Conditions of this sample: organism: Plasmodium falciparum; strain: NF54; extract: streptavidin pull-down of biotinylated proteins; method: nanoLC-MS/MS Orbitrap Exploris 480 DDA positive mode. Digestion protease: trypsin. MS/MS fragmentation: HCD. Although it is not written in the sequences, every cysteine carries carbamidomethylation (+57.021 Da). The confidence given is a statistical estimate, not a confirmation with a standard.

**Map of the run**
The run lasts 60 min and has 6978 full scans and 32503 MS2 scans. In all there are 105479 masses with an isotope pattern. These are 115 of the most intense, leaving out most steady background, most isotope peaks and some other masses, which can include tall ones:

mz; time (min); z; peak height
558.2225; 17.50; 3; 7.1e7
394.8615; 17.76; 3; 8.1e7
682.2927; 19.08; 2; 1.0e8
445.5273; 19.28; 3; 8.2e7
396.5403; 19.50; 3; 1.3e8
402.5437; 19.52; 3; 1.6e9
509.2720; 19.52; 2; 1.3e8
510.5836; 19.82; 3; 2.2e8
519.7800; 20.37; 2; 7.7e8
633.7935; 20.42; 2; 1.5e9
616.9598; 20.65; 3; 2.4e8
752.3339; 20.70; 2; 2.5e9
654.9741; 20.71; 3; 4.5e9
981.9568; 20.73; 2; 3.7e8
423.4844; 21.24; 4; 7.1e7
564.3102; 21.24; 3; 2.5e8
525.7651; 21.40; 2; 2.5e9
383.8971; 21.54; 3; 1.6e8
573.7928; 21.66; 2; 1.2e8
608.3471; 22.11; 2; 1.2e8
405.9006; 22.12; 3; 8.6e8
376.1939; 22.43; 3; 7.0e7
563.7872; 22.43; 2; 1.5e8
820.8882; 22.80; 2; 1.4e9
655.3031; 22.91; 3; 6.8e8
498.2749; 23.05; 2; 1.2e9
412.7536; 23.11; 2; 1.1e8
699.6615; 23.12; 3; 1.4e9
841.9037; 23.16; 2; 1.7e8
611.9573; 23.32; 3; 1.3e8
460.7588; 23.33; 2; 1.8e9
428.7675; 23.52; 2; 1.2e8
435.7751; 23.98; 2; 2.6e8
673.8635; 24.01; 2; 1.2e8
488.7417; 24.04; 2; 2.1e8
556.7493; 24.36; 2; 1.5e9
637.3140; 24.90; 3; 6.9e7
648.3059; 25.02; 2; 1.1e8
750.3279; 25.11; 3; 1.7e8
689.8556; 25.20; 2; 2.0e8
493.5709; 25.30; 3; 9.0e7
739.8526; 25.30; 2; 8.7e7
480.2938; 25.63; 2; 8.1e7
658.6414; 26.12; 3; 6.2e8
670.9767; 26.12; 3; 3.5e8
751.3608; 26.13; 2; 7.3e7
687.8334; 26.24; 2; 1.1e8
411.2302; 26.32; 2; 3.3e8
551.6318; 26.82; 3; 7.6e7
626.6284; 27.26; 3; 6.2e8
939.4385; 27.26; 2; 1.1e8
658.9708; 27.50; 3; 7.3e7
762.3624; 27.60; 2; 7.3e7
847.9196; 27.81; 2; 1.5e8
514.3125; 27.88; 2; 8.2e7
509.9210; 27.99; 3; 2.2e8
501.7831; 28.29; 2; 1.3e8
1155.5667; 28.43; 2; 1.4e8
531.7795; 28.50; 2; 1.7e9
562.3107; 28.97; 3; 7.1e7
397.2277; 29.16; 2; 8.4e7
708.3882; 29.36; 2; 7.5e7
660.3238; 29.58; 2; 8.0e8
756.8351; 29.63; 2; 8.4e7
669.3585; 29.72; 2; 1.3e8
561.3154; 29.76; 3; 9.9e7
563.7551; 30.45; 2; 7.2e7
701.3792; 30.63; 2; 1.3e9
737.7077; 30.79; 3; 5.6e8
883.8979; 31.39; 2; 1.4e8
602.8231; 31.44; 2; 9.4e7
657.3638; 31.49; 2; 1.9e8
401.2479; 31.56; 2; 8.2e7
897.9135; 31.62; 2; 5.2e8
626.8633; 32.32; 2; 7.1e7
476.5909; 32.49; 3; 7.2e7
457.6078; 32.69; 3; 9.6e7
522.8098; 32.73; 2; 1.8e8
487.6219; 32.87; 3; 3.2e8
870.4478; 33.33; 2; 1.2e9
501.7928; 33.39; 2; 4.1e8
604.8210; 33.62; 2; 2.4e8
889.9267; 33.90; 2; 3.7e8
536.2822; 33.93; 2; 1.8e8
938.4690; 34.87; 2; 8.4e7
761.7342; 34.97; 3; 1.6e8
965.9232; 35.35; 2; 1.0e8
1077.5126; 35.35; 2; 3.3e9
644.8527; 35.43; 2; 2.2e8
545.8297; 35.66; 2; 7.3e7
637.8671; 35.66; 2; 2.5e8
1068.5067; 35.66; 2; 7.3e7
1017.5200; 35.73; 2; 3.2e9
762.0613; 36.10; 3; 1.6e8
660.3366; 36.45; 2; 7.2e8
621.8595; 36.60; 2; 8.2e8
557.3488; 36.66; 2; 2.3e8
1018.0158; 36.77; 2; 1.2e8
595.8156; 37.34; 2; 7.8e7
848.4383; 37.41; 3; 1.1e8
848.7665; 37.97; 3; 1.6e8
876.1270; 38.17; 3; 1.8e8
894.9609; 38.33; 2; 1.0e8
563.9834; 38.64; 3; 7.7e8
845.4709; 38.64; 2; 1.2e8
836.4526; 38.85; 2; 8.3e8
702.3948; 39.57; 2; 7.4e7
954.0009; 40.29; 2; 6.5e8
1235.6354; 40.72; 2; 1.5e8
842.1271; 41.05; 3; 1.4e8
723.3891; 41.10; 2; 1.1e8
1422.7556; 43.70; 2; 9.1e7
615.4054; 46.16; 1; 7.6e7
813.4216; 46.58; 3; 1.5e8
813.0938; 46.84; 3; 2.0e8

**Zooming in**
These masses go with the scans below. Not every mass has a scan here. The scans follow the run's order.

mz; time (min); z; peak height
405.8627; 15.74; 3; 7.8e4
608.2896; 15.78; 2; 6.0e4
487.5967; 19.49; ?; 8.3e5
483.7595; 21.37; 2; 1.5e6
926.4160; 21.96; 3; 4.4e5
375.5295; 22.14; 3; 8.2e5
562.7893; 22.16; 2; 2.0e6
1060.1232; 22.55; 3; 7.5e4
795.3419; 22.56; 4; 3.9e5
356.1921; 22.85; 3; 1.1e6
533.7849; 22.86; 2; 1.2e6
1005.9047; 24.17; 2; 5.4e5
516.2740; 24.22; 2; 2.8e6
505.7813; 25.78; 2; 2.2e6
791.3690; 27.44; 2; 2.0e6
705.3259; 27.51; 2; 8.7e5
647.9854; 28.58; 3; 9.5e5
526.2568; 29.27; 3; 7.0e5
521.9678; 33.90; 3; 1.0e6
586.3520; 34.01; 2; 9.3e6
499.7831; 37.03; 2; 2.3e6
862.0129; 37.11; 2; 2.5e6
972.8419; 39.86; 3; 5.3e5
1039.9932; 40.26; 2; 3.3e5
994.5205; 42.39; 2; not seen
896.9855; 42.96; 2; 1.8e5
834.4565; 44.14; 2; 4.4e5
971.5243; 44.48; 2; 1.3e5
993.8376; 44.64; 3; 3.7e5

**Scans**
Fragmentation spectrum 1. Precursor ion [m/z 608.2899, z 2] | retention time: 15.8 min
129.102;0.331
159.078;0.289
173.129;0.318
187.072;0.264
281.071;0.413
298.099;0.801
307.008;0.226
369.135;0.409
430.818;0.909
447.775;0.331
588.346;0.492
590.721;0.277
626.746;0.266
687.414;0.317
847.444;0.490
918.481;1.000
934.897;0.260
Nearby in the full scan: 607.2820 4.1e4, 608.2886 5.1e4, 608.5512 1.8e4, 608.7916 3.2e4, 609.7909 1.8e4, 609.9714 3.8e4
Peptide: CHACVGGTVVR - very likely, 90%
Ion assignments:
588.346	y6+
687.414	y7+
847.444	y8+
918.481	y9+
298.099	b2+
369.135	b3+
159.078	internal GT

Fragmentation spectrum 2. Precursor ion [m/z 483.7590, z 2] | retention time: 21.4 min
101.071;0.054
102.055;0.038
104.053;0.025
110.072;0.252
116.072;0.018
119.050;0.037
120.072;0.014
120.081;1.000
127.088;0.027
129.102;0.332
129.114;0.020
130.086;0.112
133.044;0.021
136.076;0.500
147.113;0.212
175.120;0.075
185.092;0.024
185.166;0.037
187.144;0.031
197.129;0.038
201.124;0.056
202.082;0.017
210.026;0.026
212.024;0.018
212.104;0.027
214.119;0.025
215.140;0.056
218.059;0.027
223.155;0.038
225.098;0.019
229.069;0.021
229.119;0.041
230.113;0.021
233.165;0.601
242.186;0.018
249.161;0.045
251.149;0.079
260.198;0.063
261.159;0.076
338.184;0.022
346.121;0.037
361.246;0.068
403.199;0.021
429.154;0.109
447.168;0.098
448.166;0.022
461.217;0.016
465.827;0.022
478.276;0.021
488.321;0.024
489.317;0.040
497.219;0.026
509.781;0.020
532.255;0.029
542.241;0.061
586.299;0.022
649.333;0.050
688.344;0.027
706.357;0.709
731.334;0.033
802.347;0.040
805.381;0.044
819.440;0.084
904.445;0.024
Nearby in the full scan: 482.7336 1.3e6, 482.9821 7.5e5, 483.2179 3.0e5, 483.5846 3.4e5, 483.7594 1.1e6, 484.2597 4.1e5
Peptide: FIGCQTIK - near certain, 99%
Ion assignments:
147.113	y1+
260.198	y2+
361.246	y3+
649.333	y5+
706.357	y6+
819.440	y7+
261.159	b2+
129.102	y1-H2O+
130.086	y1-NH3+
242.186	y2-H2O+
688.344	y6-H2O+
233.165	a2+
187.144	internal TI-CO
197.129	internal TI-H2O
212.104	internal QT-H2O
215.140	internal TI
218.059	internal GC
230.113	internal QT
346.121	internal GCQ
447.168	internal GCQT
101.071	imm. Q
120.081	imm. F
133.044	imm. C(cam)

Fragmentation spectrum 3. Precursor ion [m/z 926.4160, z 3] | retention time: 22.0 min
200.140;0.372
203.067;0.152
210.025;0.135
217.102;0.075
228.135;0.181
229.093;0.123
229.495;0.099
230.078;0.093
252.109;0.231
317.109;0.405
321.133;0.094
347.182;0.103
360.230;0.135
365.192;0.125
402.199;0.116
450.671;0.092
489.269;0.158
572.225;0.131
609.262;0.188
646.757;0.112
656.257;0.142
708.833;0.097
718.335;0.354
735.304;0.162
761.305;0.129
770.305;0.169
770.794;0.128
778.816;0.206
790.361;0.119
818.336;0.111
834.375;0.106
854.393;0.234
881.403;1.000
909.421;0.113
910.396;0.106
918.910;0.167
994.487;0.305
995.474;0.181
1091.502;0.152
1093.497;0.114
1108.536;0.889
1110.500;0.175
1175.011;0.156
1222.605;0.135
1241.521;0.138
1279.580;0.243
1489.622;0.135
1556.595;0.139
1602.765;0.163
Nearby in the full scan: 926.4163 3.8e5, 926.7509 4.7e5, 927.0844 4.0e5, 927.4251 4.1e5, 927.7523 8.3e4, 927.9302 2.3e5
Peptide: SDNINEESHNTSNNINIYNDENVK - very likely, 90%
Ion assignments:
360.230	y3+
489.269	y4+
718.335	y6+
881.403	y7+
994.487	y8+
1108.536	y9+
203.067	b2+
317.109	b3+
1241.521	b11+
778.816	b14++
1091.502	y9-NH3+
1279.580	y22-NH3++
656.257	b6-NH3+
770.305	b14-NH3++
200.140	internal NI-CO
228.135	internal NI
229.093	internal NN
230.078	internal DN
252.109	internal HN

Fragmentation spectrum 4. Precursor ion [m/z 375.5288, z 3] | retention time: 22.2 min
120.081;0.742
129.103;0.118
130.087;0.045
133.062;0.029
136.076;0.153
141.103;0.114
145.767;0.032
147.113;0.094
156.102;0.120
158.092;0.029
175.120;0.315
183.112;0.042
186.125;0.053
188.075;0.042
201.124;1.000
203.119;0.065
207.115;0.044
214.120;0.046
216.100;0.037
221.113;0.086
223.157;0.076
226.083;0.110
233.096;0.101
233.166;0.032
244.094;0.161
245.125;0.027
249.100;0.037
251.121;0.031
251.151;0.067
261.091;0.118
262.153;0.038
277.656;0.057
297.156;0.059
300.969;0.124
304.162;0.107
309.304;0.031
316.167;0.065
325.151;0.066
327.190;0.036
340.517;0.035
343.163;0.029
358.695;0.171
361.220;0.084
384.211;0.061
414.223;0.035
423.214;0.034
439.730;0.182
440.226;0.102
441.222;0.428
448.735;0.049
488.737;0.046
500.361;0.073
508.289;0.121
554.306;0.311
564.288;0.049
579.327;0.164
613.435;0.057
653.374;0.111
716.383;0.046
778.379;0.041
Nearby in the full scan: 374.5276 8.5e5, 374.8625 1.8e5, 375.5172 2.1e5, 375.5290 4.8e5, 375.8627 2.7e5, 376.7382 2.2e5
Peptide: DIENVIHER - near certain, 99%
Ion assignments:
175.120	y1+
304.162	y2+
441.222	y3+
221.113	y3++
554.306	y4+
277.656	y4++
653.374	y5+
327.190	y5++
384.211	y6++
448.735	y7++
158.092	y1-NH3+
423.214	y3-H2O+
439.730	y7-H2O++
440.226	y7-NH3++
201.124	a2+
186.125	internal NV-CO
214.120	internal NV
216.100	internal EN-CO
223.157	internal IH-CO
226.083	internal EN-H2O
244.094	internal EN
251.151	internal IH
325.151	internal ENV-H2O
343.163	internal ENV
Apparently also in the isolation window: FMEHAFVSR (3+, m/z 375.18): y2+ 262.153, y3+ 361.220, y4+ 508.289, y5+ 579.327, y6+ 716.383

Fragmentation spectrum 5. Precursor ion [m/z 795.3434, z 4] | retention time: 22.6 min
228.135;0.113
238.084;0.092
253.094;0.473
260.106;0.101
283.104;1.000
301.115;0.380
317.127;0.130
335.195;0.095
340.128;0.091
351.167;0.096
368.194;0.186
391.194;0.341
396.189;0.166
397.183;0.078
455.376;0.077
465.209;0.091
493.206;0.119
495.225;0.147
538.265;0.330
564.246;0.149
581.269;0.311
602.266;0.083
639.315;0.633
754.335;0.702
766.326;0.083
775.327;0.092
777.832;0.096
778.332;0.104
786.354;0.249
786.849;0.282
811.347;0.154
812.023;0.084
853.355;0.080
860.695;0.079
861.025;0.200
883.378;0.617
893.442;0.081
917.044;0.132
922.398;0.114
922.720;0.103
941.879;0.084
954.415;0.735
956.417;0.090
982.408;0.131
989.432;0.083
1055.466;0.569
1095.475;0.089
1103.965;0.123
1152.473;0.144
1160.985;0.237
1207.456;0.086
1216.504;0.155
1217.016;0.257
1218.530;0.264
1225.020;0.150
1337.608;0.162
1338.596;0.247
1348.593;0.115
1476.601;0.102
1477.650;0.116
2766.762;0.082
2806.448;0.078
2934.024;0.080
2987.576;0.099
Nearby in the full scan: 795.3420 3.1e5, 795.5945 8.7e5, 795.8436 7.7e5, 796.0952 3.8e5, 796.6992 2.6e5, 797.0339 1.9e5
Peptide: EGNLNAMQNDDDKEKEEYTAEDTFSER - near certain, 99%
Ion assignments:
391.194	y3+
538.265	y4+
639.315	y5+
754.335	y6+
883.378	y7+
954.415	y8+
1055.466	y9+
1218.530	y10+
1476.601	y12+
1103.965	y18++
1160.985	y19++
1225.020	y20++
860.695	y21+++
922.398	y23+++
301.115	b3+
1152.473	y19-NH3++
1216.504	y20-NH3++
283.104	b3-H2O+
396.189	b4-H2O+
581.269	b6-H2O+
228.135	internal NL
260.106	internal MQ
317.127	internal NAM
861.025	y21+++ 13C
1217.016	y20-NH3++ 13C

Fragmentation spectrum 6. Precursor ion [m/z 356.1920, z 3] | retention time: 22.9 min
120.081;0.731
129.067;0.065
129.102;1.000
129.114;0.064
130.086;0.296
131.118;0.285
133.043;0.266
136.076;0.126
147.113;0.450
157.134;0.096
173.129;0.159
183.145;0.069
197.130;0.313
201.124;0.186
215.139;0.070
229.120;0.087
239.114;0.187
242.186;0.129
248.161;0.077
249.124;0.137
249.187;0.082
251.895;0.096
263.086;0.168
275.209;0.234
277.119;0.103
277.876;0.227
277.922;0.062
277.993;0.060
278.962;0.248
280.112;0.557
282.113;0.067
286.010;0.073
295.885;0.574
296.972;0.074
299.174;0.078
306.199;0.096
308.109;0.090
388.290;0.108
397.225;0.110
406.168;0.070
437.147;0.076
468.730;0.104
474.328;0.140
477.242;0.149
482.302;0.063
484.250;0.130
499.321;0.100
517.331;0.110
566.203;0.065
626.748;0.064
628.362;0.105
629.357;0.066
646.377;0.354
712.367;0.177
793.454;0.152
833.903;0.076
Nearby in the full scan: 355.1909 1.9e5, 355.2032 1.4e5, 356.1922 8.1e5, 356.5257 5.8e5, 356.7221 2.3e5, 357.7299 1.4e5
Peptide: LCFEELKK - near certain, 99%
Ion assignments:
147.113	y1+
275.209	y2+
388.290	y3+
517.331	y4+
646.377	y5+
793.454	y6+
397.225	y6++
477.242	y7++
129.102	y1-H2O+
130.086	y1-NH3+
499.321	y4-H2O+
628.362	y5-H2O+
629.357	y5-NH3+
468.730	y7-NH3++
437.147	internal CFE
120.081	imm. F
133.043	imm. C(cam)

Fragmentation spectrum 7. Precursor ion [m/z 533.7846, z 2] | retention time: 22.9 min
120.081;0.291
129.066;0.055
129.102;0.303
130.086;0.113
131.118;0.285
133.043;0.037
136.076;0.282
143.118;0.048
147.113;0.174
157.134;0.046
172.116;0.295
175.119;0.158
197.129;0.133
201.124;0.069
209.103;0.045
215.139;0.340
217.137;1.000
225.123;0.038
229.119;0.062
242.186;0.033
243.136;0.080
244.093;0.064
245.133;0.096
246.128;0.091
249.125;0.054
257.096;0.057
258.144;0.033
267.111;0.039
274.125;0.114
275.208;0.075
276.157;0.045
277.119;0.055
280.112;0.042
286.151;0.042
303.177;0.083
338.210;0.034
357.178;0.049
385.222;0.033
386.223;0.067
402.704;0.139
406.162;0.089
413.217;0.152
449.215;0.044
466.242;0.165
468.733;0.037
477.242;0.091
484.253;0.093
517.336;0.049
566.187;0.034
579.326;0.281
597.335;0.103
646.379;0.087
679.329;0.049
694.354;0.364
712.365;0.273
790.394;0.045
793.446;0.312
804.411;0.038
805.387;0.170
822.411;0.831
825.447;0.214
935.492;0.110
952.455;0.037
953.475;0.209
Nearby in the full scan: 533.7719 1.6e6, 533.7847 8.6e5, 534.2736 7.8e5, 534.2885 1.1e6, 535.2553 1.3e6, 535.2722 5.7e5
Same neutral mass as scan 6, in a different charge state and at about the same time. Shared peaks include that scan's y1+, y2+, y4+, y5+, y6+ and y7++.
Peptide: LCFEELKK - near certain, 99%
Ion assignments:
147.113	y1+
275.208	y2+
517.336	y4+
646.379	y5+
793.446	y6+
953.475	y7+
477.242	y7++
274.125	b2+
129.102	y1-H2O+
130.086	y1-NH3+
468.733	y7-NH3++
246.128	a2+
120.081	imm. F
133.043	imm. C(cam)
Apparently also in the isolation window: MIQDLYQR (2+, m/z 533.77): y1+ 175.119, b2+ 245.133, y2+ 303.177, y3+ 466.242, y4+ 579.326, y5+ 694.354, y6+ 822.411, y7+ 935.492

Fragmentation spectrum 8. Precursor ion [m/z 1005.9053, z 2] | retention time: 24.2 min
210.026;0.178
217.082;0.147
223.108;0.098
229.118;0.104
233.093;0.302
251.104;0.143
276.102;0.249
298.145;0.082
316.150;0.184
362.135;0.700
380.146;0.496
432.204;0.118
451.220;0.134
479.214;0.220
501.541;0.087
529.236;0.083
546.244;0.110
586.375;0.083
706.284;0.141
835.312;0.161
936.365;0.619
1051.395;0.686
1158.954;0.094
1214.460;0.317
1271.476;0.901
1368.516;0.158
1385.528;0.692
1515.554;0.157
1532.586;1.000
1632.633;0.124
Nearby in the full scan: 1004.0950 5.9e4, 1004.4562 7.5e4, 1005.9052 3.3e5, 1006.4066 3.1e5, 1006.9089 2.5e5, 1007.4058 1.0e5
Peptide: YSEVFNGYDTECNRPC - near certain, 99%
Ion assignments:
276.102	y2+
432.204	y3+
546.244	y4+
706.284	y5+
835.312	y6+
936.365	y7+
1051.395	y8+
1214.460	y9+
1271.476	y10+
1385.528	y11+
1532.586	y12+
251.104	b2+
380.146	b3+
479.214	b4+
1368.516	y11-NH3+
1515.554	y12-NH3+
233.093	b2-H2O+
362.135	b3-H2O+
223.108	a2+
451.220	a4+
217.082	internal SE
229.118	internal EV
316.150	internal SEV

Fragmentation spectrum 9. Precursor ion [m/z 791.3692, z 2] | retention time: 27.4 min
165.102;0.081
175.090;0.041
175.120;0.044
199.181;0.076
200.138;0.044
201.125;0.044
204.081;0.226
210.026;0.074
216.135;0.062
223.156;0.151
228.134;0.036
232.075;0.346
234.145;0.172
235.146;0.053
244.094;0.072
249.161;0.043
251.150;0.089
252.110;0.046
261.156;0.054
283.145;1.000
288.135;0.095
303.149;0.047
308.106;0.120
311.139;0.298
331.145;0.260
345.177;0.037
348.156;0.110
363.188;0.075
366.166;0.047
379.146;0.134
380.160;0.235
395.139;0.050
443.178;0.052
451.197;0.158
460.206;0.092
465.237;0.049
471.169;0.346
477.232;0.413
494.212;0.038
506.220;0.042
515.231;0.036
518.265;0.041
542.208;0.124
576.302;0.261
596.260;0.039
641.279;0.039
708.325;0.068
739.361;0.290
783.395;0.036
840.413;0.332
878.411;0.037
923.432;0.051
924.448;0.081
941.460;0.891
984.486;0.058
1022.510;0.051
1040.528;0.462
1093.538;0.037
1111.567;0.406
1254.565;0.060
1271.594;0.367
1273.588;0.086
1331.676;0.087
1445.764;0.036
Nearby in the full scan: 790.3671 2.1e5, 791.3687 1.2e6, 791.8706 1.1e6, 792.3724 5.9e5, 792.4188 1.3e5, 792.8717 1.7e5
Peptide: YFCAVTTYVNESK - near certain, 99%
Ion assignments:
234.145	y2+
363.188	y3+
477.232	y4+
576.302	y5+
739.361	y6+
840.413	y7+
941.460	y8+
1040.528	y9+
1111.567	y10+
1271.594	y11+
311.139	b2+
471.169	b3+
542.208	b4+
641.279	b5+
216.135	y2-H2O+
345.177	y3-H2O+
460.206	y4-NH3+
1022.510	y9-H2O+
1254.565	y11-NH3+
283.145	a2+
443.178	a3+
201.125	internal VT
204.081	internal CA-CO
232.075	internal CA
244.094	internal NE
308.106	internal FC
331.145	internal CAV
348.156	internal TTY-H2O
366.166	internal TTY
379.146	internal FCA
465.237	internal VTTY

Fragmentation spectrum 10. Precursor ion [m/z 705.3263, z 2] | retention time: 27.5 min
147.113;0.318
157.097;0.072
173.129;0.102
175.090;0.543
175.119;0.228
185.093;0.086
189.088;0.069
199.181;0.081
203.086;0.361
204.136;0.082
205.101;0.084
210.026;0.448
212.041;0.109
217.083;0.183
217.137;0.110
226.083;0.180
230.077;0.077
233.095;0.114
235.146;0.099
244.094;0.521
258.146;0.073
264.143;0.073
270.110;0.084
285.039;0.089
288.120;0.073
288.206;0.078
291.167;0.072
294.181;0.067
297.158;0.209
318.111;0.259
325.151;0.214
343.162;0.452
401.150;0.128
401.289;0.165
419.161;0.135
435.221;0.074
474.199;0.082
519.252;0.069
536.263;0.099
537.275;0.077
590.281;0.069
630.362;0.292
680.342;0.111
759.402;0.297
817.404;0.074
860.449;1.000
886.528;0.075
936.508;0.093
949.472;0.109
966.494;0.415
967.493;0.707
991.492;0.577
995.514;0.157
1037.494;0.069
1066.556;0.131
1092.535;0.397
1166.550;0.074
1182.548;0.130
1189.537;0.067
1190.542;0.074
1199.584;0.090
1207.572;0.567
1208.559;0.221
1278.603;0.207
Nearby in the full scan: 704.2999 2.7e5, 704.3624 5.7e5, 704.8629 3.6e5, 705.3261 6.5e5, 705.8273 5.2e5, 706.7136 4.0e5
Peptide: MADTMTENDLLR - near certain, 99%
Ion assignments:
175.119	y1+
288.206	y2+
401.289	y3+
630.362	y5+
759.402	y6+
860.449	y7+
991.492	y8+
1092.535	y9+
1207.572	y10+
1278.603	y11+
203.086	b2+
318.111	b3+
419.161	b4+
1190.542	y10-NH3+
401.150	b4-H2O+
175.090	a2+
189.088	internal DT-CO
205.101	internal TM-CO
217.083	internal DT
226.083	internal EN-H2O
230.077	internal ND
233.095	internal TM
244.094	internal EN
270.110	internal ADT-H2O
288.120	internal ADT
343.162	internal NDL

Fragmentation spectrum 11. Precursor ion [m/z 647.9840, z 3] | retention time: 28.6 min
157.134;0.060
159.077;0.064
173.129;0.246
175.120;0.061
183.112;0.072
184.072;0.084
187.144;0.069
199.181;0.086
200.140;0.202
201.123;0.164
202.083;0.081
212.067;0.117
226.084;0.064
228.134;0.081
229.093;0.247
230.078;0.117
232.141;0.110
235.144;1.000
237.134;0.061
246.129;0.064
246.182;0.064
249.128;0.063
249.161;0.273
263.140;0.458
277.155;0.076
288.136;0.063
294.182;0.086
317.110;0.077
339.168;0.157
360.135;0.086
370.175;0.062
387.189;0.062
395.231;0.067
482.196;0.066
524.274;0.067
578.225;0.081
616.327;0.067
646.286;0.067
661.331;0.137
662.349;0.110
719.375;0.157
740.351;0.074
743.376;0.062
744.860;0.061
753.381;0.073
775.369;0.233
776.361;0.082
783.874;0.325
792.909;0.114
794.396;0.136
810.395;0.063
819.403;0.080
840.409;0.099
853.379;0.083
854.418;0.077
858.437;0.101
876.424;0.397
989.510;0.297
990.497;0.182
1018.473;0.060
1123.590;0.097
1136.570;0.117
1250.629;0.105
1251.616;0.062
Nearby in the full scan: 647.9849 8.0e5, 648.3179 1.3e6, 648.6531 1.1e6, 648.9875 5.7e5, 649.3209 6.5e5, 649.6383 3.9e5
Peptide: VYISNDNFITNHETFK - near certain, 99%
Ion assignments:
294.182	y2+
395.231	y3+
524.274	y4+
661.331	y5+
775.369	y6+
876.424	y7+
989.510	y8+
1136.570	y9+
1250.629	y10+
740.351	y12++
783.874	y13++
840.409	y14++
263.140	b2+
277.155	y2-NH3+
235.144	a2+
173.129	internal IS-CO
183.112	internal IS-H2O
184.072	internal SN-H2O
201.123	internal IS
202.083	internal SN
230.078	internal ND
317.110	internal SND

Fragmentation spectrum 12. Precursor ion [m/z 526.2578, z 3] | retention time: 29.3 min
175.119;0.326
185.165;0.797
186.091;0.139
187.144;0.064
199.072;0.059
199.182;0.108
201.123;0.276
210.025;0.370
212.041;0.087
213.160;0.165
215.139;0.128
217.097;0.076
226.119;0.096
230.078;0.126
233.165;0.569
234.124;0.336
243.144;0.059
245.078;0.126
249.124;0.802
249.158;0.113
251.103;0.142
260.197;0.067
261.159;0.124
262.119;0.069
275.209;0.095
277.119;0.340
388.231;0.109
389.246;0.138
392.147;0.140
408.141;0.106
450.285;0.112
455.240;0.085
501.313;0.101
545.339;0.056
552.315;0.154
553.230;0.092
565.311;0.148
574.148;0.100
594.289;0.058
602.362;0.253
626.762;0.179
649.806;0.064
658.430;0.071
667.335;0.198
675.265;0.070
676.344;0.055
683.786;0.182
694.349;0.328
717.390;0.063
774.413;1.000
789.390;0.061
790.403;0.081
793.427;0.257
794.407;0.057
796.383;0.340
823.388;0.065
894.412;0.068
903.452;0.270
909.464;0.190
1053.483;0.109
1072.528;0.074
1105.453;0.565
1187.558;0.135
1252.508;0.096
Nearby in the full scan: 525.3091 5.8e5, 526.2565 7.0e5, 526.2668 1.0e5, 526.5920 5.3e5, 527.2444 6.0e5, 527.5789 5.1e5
Peptide: LFEDYLEDYNKK - near certain, 99%
Ion assignments:
275.209	y2+
389.246	y3+
552.315	y4+
667.335	y5+
796.383	y6+
909.464	y7+
455.240	y7++
1072.528	y8+
1187.558	y9+
594.289	y9++
261.159	b2+
649.806	y10-H2O++
233.165	a2+
Apparently also in the isolation window: FEGDTLVNR (2+, m/z 525.77): y1+ 175.119, b2+ 277.119, y3+ 388.231, y4+ 501.313, y5+ 602.362, y6+ 717.390, y7+ 774.413, y8+ 903.452

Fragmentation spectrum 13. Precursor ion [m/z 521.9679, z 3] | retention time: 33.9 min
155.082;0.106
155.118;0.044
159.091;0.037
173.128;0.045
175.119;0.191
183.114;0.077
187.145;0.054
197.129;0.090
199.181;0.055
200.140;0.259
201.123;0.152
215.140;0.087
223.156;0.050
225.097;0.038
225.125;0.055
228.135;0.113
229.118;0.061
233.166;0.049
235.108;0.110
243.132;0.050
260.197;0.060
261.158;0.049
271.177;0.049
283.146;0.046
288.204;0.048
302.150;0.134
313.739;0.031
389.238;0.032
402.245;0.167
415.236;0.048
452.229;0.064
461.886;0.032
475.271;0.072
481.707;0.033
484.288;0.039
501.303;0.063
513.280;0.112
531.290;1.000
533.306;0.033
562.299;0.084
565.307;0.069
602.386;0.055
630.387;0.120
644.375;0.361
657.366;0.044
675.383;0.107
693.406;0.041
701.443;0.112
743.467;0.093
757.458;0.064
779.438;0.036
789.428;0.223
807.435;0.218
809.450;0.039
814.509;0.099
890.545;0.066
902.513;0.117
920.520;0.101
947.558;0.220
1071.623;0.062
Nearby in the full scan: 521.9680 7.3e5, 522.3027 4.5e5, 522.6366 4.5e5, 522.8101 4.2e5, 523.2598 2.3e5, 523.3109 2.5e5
Peptide: EIIHSLNLIENIR - near certain, 99%
Ion assignments:
175.119	y1+
288.204	y2+
402.245	y3+
531.290	y4+
644.375	y5+
757.458	y6+
1071.623	y9+
243.132	b2+
693.406	b6+
807.435	b7+
920.520	b8+
271.177	y2-NH3+
513.280	y4-H2O+
484.288	y8-NH3++
225.125	b2-H2O+
475.271	b4-H2O+
562.299	b5-H2O+
675.383	b6-H2O+
789.428	b7-H2O+
902.513	b8-H2O+
215.140	a2+
779.438	a7+
173.128	internal SL-CO
183.114	internal SL-H2O
200.140	internal LN-CO
201.123	internal SL
225.097	internal HS
228.135	internal LN
452.229	internal HSLN

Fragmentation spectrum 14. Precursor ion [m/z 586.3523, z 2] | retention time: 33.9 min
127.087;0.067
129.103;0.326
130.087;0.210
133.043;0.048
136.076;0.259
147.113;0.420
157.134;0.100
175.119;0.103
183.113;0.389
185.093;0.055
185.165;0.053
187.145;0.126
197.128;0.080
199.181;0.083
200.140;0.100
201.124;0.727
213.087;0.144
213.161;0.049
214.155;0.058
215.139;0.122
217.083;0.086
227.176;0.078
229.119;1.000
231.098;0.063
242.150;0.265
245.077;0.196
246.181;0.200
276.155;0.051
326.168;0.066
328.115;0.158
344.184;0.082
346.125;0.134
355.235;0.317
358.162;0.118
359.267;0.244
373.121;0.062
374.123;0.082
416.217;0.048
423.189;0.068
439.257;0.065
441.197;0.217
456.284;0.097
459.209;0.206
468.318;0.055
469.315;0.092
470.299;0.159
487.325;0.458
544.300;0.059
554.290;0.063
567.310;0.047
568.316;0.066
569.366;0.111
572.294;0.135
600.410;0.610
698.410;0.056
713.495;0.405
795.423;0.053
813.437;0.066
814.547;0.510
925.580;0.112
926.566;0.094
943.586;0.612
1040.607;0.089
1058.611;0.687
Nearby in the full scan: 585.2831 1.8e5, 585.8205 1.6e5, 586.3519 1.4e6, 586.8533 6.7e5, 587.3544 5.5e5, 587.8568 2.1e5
Peptide: LDETLIQIVK - near certain, 99%
Ion assignments:
147.113	y1+
246.181	y2+
359.267	y3+
487.325	y4+
600.410	y5+
713.495	y6+
814.547	y7+
943.586	y8+
1058.611	y9+
229.119	b2+
358.162	b3+
459.209	b4+
572.294	b5+
813.437	b7+
129.103	y1-H2O+
130.087	y1-NH3+
469.315	y4-H2O+
470.299	y4-NH3+
925.580	y8-H2O+
926.566	y8-NH3+
1040.607	y9-H2O+
441.197	b4-H2O+
795.423	b7-H2O+
201.124	a2+
544.300	a5+
185.165	internal IV-CO
187.145	internal TL-CO
197.128	internal TL-H2O
199.181	internal LI-CO
213.087	internal ET-H2O
213.161	internal IV
214.155	internal IQ-CO
215.139	internal TL
217.083	internal DE-CO
227.176	internal LI
231.098	internal ET
242.150	internal IQ
245.077	internal DE
328.115	internal DET-H2O
344.184	internal ETL
346.125	internal DET
355.235	internal LIQ
456.284	internal TLIQ
468.318	internal LIQI

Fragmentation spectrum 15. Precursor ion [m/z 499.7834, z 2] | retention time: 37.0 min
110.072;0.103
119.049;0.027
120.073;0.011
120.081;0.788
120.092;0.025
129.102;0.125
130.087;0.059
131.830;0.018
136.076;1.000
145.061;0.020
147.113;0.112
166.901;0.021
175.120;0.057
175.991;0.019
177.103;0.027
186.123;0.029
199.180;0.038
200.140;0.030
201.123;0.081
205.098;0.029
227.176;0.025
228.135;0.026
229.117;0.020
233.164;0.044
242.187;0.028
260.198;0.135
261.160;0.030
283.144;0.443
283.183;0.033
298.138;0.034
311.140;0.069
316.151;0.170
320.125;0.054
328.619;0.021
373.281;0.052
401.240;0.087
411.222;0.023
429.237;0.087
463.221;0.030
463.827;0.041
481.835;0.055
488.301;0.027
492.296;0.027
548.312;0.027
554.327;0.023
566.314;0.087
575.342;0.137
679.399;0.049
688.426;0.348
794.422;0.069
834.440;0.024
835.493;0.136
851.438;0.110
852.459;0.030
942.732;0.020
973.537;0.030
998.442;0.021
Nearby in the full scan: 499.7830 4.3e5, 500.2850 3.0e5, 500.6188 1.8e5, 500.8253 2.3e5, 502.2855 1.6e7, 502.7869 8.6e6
Peptide: YFLSDILK - near certain, 99%
Ion assignments:
147.113	y1+
260.198	y2+
373.281	y3+
575.342	y5+
688.426	y6+
835.493	y7+
311.140	b2+
852.459	b7+
129.102	y1-H2O+
130.087	y1-NH3+
242.187	y2-H2O+
834.440	b7-H2O+
283.144	a2+
199.180	internal IL-CO
201.123	internal LS
227.176	internal IL
229.117	internal DI
233.164	internal FL-CO
261.160	internal FL
298.138	internal LSD-H2O
316.151	internal LSD
429.237	internal LSDI
463.221	internal FLSD
120.081	imm. F
136.076	imm. Y

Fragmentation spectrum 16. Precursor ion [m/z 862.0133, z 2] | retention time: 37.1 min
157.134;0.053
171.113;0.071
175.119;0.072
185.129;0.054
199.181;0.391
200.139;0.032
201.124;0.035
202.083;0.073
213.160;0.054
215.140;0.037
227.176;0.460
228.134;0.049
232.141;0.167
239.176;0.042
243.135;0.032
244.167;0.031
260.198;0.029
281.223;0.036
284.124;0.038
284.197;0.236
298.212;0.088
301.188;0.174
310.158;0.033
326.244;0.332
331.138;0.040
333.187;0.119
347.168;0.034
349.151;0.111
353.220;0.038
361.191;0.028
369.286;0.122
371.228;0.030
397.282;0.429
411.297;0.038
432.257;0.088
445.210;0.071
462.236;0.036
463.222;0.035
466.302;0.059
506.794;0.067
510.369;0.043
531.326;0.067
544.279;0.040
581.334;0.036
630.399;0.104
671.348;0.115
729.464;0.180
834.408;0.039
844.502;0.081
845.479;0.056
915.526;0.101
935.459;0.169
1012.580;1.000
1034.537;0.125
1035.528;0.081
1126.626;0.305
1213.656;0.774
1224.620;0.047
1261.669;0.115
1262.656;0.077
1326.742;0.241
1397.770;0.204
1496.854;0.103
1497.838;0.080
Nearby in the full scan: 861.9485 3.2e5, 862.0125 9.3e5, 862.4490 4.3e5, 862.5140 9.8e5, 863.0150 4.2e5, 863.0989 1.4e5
Peptide: IIVAISNPADVVVVSAR - near certain, 99%
Ion assignments:
175.119	y1+
333.187	y3+
432.257	y4+
531.326	y5+
630.399	y6+
729.464	y7+
915.526	y9+
1012.580	y10+
506.794	y10++
1126.626	y11+
1213.656	y12+
1326.742	y13+
1397.770	y14+
1496.854	y15+
227.176	b2+
326.244	b3+
397.282	b4+
510.369	b5+
199.181	a2+
369.286	a4+
157.134	internal AI-CO
171.113	internal VA
185.129	internal AI
201.124	internal IS
202.083	internal SN
213.160	internal IV
284.124	internal PAD
284.197	internal IVA
298.212	internal VVV
371.228	internal VAIS
581.334	internal PADVVV

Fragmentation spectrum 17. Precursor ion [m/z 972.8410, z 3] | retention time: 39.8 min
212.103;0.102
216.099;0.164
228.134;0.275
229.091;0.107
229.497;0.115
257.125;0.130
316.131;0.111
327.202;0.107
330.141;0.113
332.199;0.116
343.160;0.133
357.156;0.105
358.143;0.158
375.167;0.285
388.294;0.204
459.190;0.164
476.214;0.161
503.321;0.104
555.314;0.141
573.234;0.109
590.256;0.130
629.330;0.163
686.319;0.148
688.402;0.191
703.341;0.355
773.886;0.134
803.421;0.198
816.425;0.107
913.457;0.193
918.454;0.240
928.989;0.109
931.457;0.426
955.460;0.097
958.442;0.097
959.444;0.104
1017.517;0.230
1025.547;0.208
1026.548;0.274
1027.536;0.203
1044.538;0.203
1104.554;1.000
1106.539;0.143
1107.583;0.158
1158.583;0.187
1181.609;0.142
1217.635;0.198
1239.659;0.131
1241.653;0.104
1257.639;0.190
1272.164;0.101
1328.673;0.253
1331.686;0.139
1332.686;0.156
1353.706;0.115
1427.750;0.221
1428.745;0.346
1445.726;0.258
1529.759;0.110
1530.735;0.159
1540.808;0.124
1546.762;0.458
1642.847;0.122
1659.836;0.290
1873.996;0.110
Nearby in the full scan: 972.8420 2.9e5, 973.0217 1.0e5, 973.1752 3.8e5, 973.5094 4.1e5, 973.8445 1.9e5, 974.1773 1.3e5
Peptide: NPYTNILDINVITNNISVDDNADKIK - very likely, 90% / PNYTNILDINVITNNISVDDNADKIK - long shot, 10%
Ion assignments for the leading candidate:
388.294	y3+
503.321	y4+
688.402	y6+
803.421	y7+
918.454	y8+
1017.517	y9+
1104.554	y10+
1217.635	y11+
1331.686	y12+
1445.726	y13+
1546.762	y14+
773.886	y14++
1659.836	y15+
1107.583	y20++
212.103	b2+
375.167	b3+
476.214	b4+
590.256	b5+
703.341	b6+
816.425	b7+
931.457	b8+
1044.538	b9+
1158.583	b10+
1257.639	b11+
1529.759	y14-NH3+
1642.847	y15-NH3+
357.156	b3-H2O+
358.143	b3-NH3+
459.190	b4-NH3+
573.234	b5-NH3+
686.319	b6-NH3+
913.457	b8-H2O+
1239.659	b11-H2O+
1353.706	b12-NH3+
216.099	internal TN
228.134	internal NI
229.091	internal NN
327.202	internal INV
330.141	internal TNN
343.160	internal DIN
1332.686	y12+ 13C

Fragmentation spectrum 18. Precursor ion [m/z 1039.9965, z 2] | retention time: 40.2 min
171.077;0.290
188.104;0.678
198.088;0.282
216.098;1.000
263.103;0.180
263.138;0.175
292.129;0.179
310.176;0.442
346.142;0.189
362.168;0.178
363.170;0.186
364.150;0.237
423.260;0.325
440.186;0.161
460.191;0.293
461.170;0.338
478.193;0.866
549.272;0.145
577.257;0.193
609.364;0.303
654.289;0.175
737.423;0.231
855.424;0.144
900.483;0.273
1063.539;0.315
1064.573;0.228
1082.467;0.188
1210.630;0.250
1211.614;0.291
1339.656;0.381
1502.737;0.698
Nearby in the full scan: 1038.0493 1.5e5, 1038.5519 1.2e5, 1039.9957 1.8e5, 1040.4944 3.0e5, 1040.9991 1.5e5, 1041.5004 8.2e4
Peptide: NTFDVYEFYYQSVIYK - near certain, 99%
Ion assignments:
310.176	y2+
423.260	y3+
609.364	y5+
737.423	y6+
900.483	y7+
1063.539	y8+
1210.630	y9+
1339.656	y10+
1502.737	y11+
216.098	b2+
363.170	b3+
478.193	b4+
577.257	b5+
198.088	b2-H2O+
346.142	b3-NH3+
460.191	b4-H2O+
461.170	b4-NH3+
188.104	a2+
263.103	internal FD
263.138	internal VY
292.129	internal YQ
364.150	internal TFD

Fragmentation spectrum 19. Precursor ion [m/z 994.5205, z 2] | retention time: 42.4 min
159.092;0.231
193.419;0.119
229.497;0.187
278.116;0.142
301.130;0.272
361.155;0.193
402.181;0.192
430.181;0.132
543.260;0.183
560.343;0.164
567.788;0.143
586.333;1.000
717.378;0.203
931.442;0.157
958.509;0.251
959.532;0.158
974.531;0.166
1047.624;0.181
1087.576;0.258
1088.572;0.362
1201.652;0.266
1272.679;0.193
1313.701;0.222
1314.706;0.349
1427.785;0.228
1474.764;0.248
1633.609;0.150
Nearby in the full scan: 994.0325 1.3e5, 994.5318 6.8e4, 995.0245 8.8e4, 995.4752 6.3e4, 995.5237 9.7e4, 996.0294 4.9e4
Peptide: SICSIINLQ[Deamidated]QLMPVNTR - likely, 65% / SICSIIN[Deamidated]LQQLMPVNTR - long shot, 15% / SICSIINLQQ[Deamidated]LMPVNTR - long shot, 5%
Ion assignments for the leading candidate:
586.333	y5+
717.378	y6+
958.509	y8+
1087.576	y9+
1314.706	y11+
1427.785	y12+
361.155	b3+
430.181	b4-H2O+
543.260	b5-H2O+

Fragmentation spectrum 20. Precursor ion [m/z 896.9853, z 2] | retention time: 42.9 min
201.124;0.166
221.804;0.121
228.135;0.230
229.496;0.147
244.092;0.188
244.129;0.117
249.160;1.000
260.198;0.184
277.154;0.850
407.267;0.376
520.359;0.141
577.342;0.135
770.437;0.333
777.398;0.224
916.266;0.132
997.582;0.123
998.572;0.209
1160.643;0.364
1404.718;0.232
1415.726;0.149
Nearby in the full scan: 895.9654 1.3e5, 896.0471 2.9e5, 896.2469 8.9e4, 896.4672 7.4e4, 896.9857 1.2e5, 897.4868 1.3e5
Peptide: LYLNEYNISYIFIK - near certain, 99%
Ion assignments:
260.198	y2+
407.267	y3+
520.359	y4+
770.437	y6+
997.582	y8+
1160.643	y9+
277.154	b2+
249.160	a2+
201.124	internal IS
228.135	internal LN
244.092	internal NE

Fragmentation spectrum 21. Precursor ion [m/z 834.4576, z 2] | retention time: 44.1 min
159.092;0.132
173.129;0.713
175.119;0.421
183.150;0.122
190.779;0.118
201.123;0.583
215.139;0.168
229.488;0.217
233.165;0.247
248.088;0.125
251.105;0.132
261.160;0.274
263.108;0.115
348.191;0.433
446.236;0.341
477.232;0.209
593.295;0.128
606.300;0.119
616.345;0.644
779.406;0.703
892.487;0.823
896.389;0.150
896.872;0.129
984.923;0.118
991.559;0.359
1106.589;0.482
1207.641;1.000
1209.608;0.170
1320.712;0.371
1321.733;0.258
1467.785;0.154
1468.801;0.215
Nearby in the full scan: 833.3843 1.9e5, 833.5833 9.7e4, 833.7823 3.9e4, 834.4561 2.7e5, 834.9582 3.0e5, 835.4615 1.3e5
Peptide: SIFLTDVIYGIGVDR - near certain, 99%
Ion assignments:
175.119	y1+
446.236	y4+
616.345	y6+
779.406	y7+
892.487	y8+
991.559	y9+
1106.589	y10+
1207.641	y11+
1320.712	y12+
1467.785	y13+
201.123	b2+
348.191	b3+
173.129	a2+
215.139	internal LT
233.165	internal IF-CO
261.160	internal IF
477.232	internal FLTD

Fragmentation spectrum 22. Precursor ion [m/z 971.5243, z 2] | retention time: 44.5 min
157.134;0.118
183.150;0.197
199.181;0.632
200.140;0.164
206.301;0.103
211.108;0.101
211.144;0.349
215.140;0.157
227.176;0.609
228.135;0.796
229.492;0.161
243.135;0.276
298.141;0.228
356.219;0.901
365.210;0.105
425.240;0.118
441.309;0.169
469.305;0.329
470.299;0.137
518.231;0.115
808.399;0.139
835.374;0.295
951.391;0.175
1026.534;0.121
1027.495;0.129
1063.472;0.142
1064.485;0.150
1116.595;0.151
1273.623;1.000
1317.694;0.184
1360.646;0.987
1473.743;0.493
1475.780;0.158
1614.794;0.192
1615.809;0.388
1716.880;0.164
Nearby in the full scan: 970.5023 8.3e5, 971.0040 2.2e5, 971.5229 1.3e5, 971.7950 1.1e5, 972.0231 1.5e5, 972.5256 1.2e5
Peptide: LIEIISPILDYYGYNR - very likely, 90%
Ion assignments:
835.374	y6+
1273.623	y10+
1360.646	y11+
1473.743	y12+
227.176	b2+
356.219	b3+
469.305	b4+
199.181	a2+
441.309	a4+
183.150	internal PI-CO
211.144	internal PI
215.140	internal IE-CO
243.135	internal IE

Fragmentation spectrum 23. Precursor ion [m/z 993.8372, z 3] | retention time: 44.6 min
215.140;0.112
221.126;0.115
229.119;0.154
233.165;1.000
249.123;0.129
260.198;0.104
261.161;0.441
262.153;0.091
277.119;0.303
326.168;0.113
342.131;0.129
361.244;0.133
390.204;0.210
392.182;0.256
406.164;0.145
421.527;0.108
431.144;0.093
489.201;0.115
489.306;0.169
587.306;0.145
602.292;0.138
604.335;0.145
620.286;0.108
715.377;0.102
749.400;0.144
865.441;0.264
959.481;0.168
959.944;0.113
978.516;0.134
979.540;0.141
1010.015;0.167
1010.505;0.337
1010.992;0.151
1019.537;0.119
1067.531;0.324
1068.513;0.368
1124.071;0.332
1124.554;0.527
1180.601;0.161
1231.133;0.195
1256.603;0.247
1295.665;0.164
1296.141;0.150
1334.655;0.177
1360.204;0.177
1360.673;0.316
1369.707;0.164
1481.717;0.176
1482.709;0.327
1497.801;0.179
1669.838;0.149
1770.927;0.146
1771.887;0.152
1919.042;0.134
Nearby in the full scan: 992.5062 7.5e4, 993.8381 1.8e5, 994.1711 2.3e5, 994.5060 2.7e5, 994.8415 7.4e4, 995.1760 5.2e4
Peptide: IFEETLIDTFTGDKLDYLNFDQTIK - near certain, 99%
Ion assignments:
260.198	y2+
361.244	y3+
489.306	y4+
604.335	y5+
865.441	y7+
978.516	y8+
1256.603	y10+
1369.707	y11+
1497.801	y12+
749.400	y12++
1669.838	y14+
959.481	y16++
1010.015	y17++
1067.531	y18++
1124.071	y19++
1180.601	y20++
1231.133	y21++
1295.665	y22++
261.161	b2+
390.204	b3+
620.286	b5+
1482.709	b13+
1360.673	b23++
587.306	y5-NH3+
1124.554	y9-NH3+
602.292	b5-H2O+
715.377	b6-H2O+
233.165	a2+
215.140	internal TL
229.119	internal ID
249.123	internal TF
277.119	internal FE
392.182	internal LDY
406.164	internal FEE

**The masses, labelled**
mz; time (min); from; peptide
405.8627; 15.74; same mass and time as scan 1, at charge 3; CHACVGGTVVR
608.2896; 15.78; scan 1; CHACVGGTVVR
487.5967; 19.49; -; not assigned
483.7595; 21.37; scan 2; FIGCQTIK
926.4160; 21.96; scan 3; SDNINEESHNTSNNINIYNDENVK
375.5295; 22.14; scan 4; DIENVIHER
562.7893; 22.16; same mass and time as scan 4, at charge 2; DIENVIHER
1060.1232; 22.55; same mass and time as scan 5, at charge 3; EGNLNAMQNDDDKEKEEYTAEDTFSER
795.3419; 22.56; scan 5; EGNLNAMQNDDDKEKEEYTAEDTFSER
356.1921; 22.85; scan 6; LCFEELKK
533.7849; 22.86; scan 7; LCFEELKK
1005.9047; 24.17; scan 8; YSEVFNGYDTECNRPC
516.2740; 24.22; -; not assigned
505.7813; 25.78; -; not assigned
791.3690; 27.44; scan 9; YFCAVTTYVNESK
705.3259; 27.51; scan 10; MADTMTENDLLR
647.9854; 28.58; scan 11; VYISNDNFITNHETFK
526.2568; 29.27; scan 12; LFEDYLEDYNKK
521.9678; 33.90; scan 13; EIIHSLNLIENIR
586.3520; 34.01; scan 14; LDETLIQIVK
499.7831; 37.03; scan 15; YFLSDILK
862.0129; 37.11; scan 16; IIVAISNPADVVVVSAR
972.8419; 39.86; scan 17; NPYTNILDINVITNNISVDDNADKIK
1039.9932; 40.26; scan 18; NTFDVYEFYYQSVIYK
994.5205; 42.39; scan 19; SICSIINLQ[Deamidated]QLMPVNTR (site uncertain)
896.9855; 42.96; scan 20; LYLNEYNISYIFIK
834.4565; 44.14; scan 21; SIFLTDVIYGIGVDR
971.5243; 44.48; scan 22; LIEIISPILDYYGYNR
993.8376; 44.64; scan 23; IFEETLIDTFTGDKLDYLNFDQTIK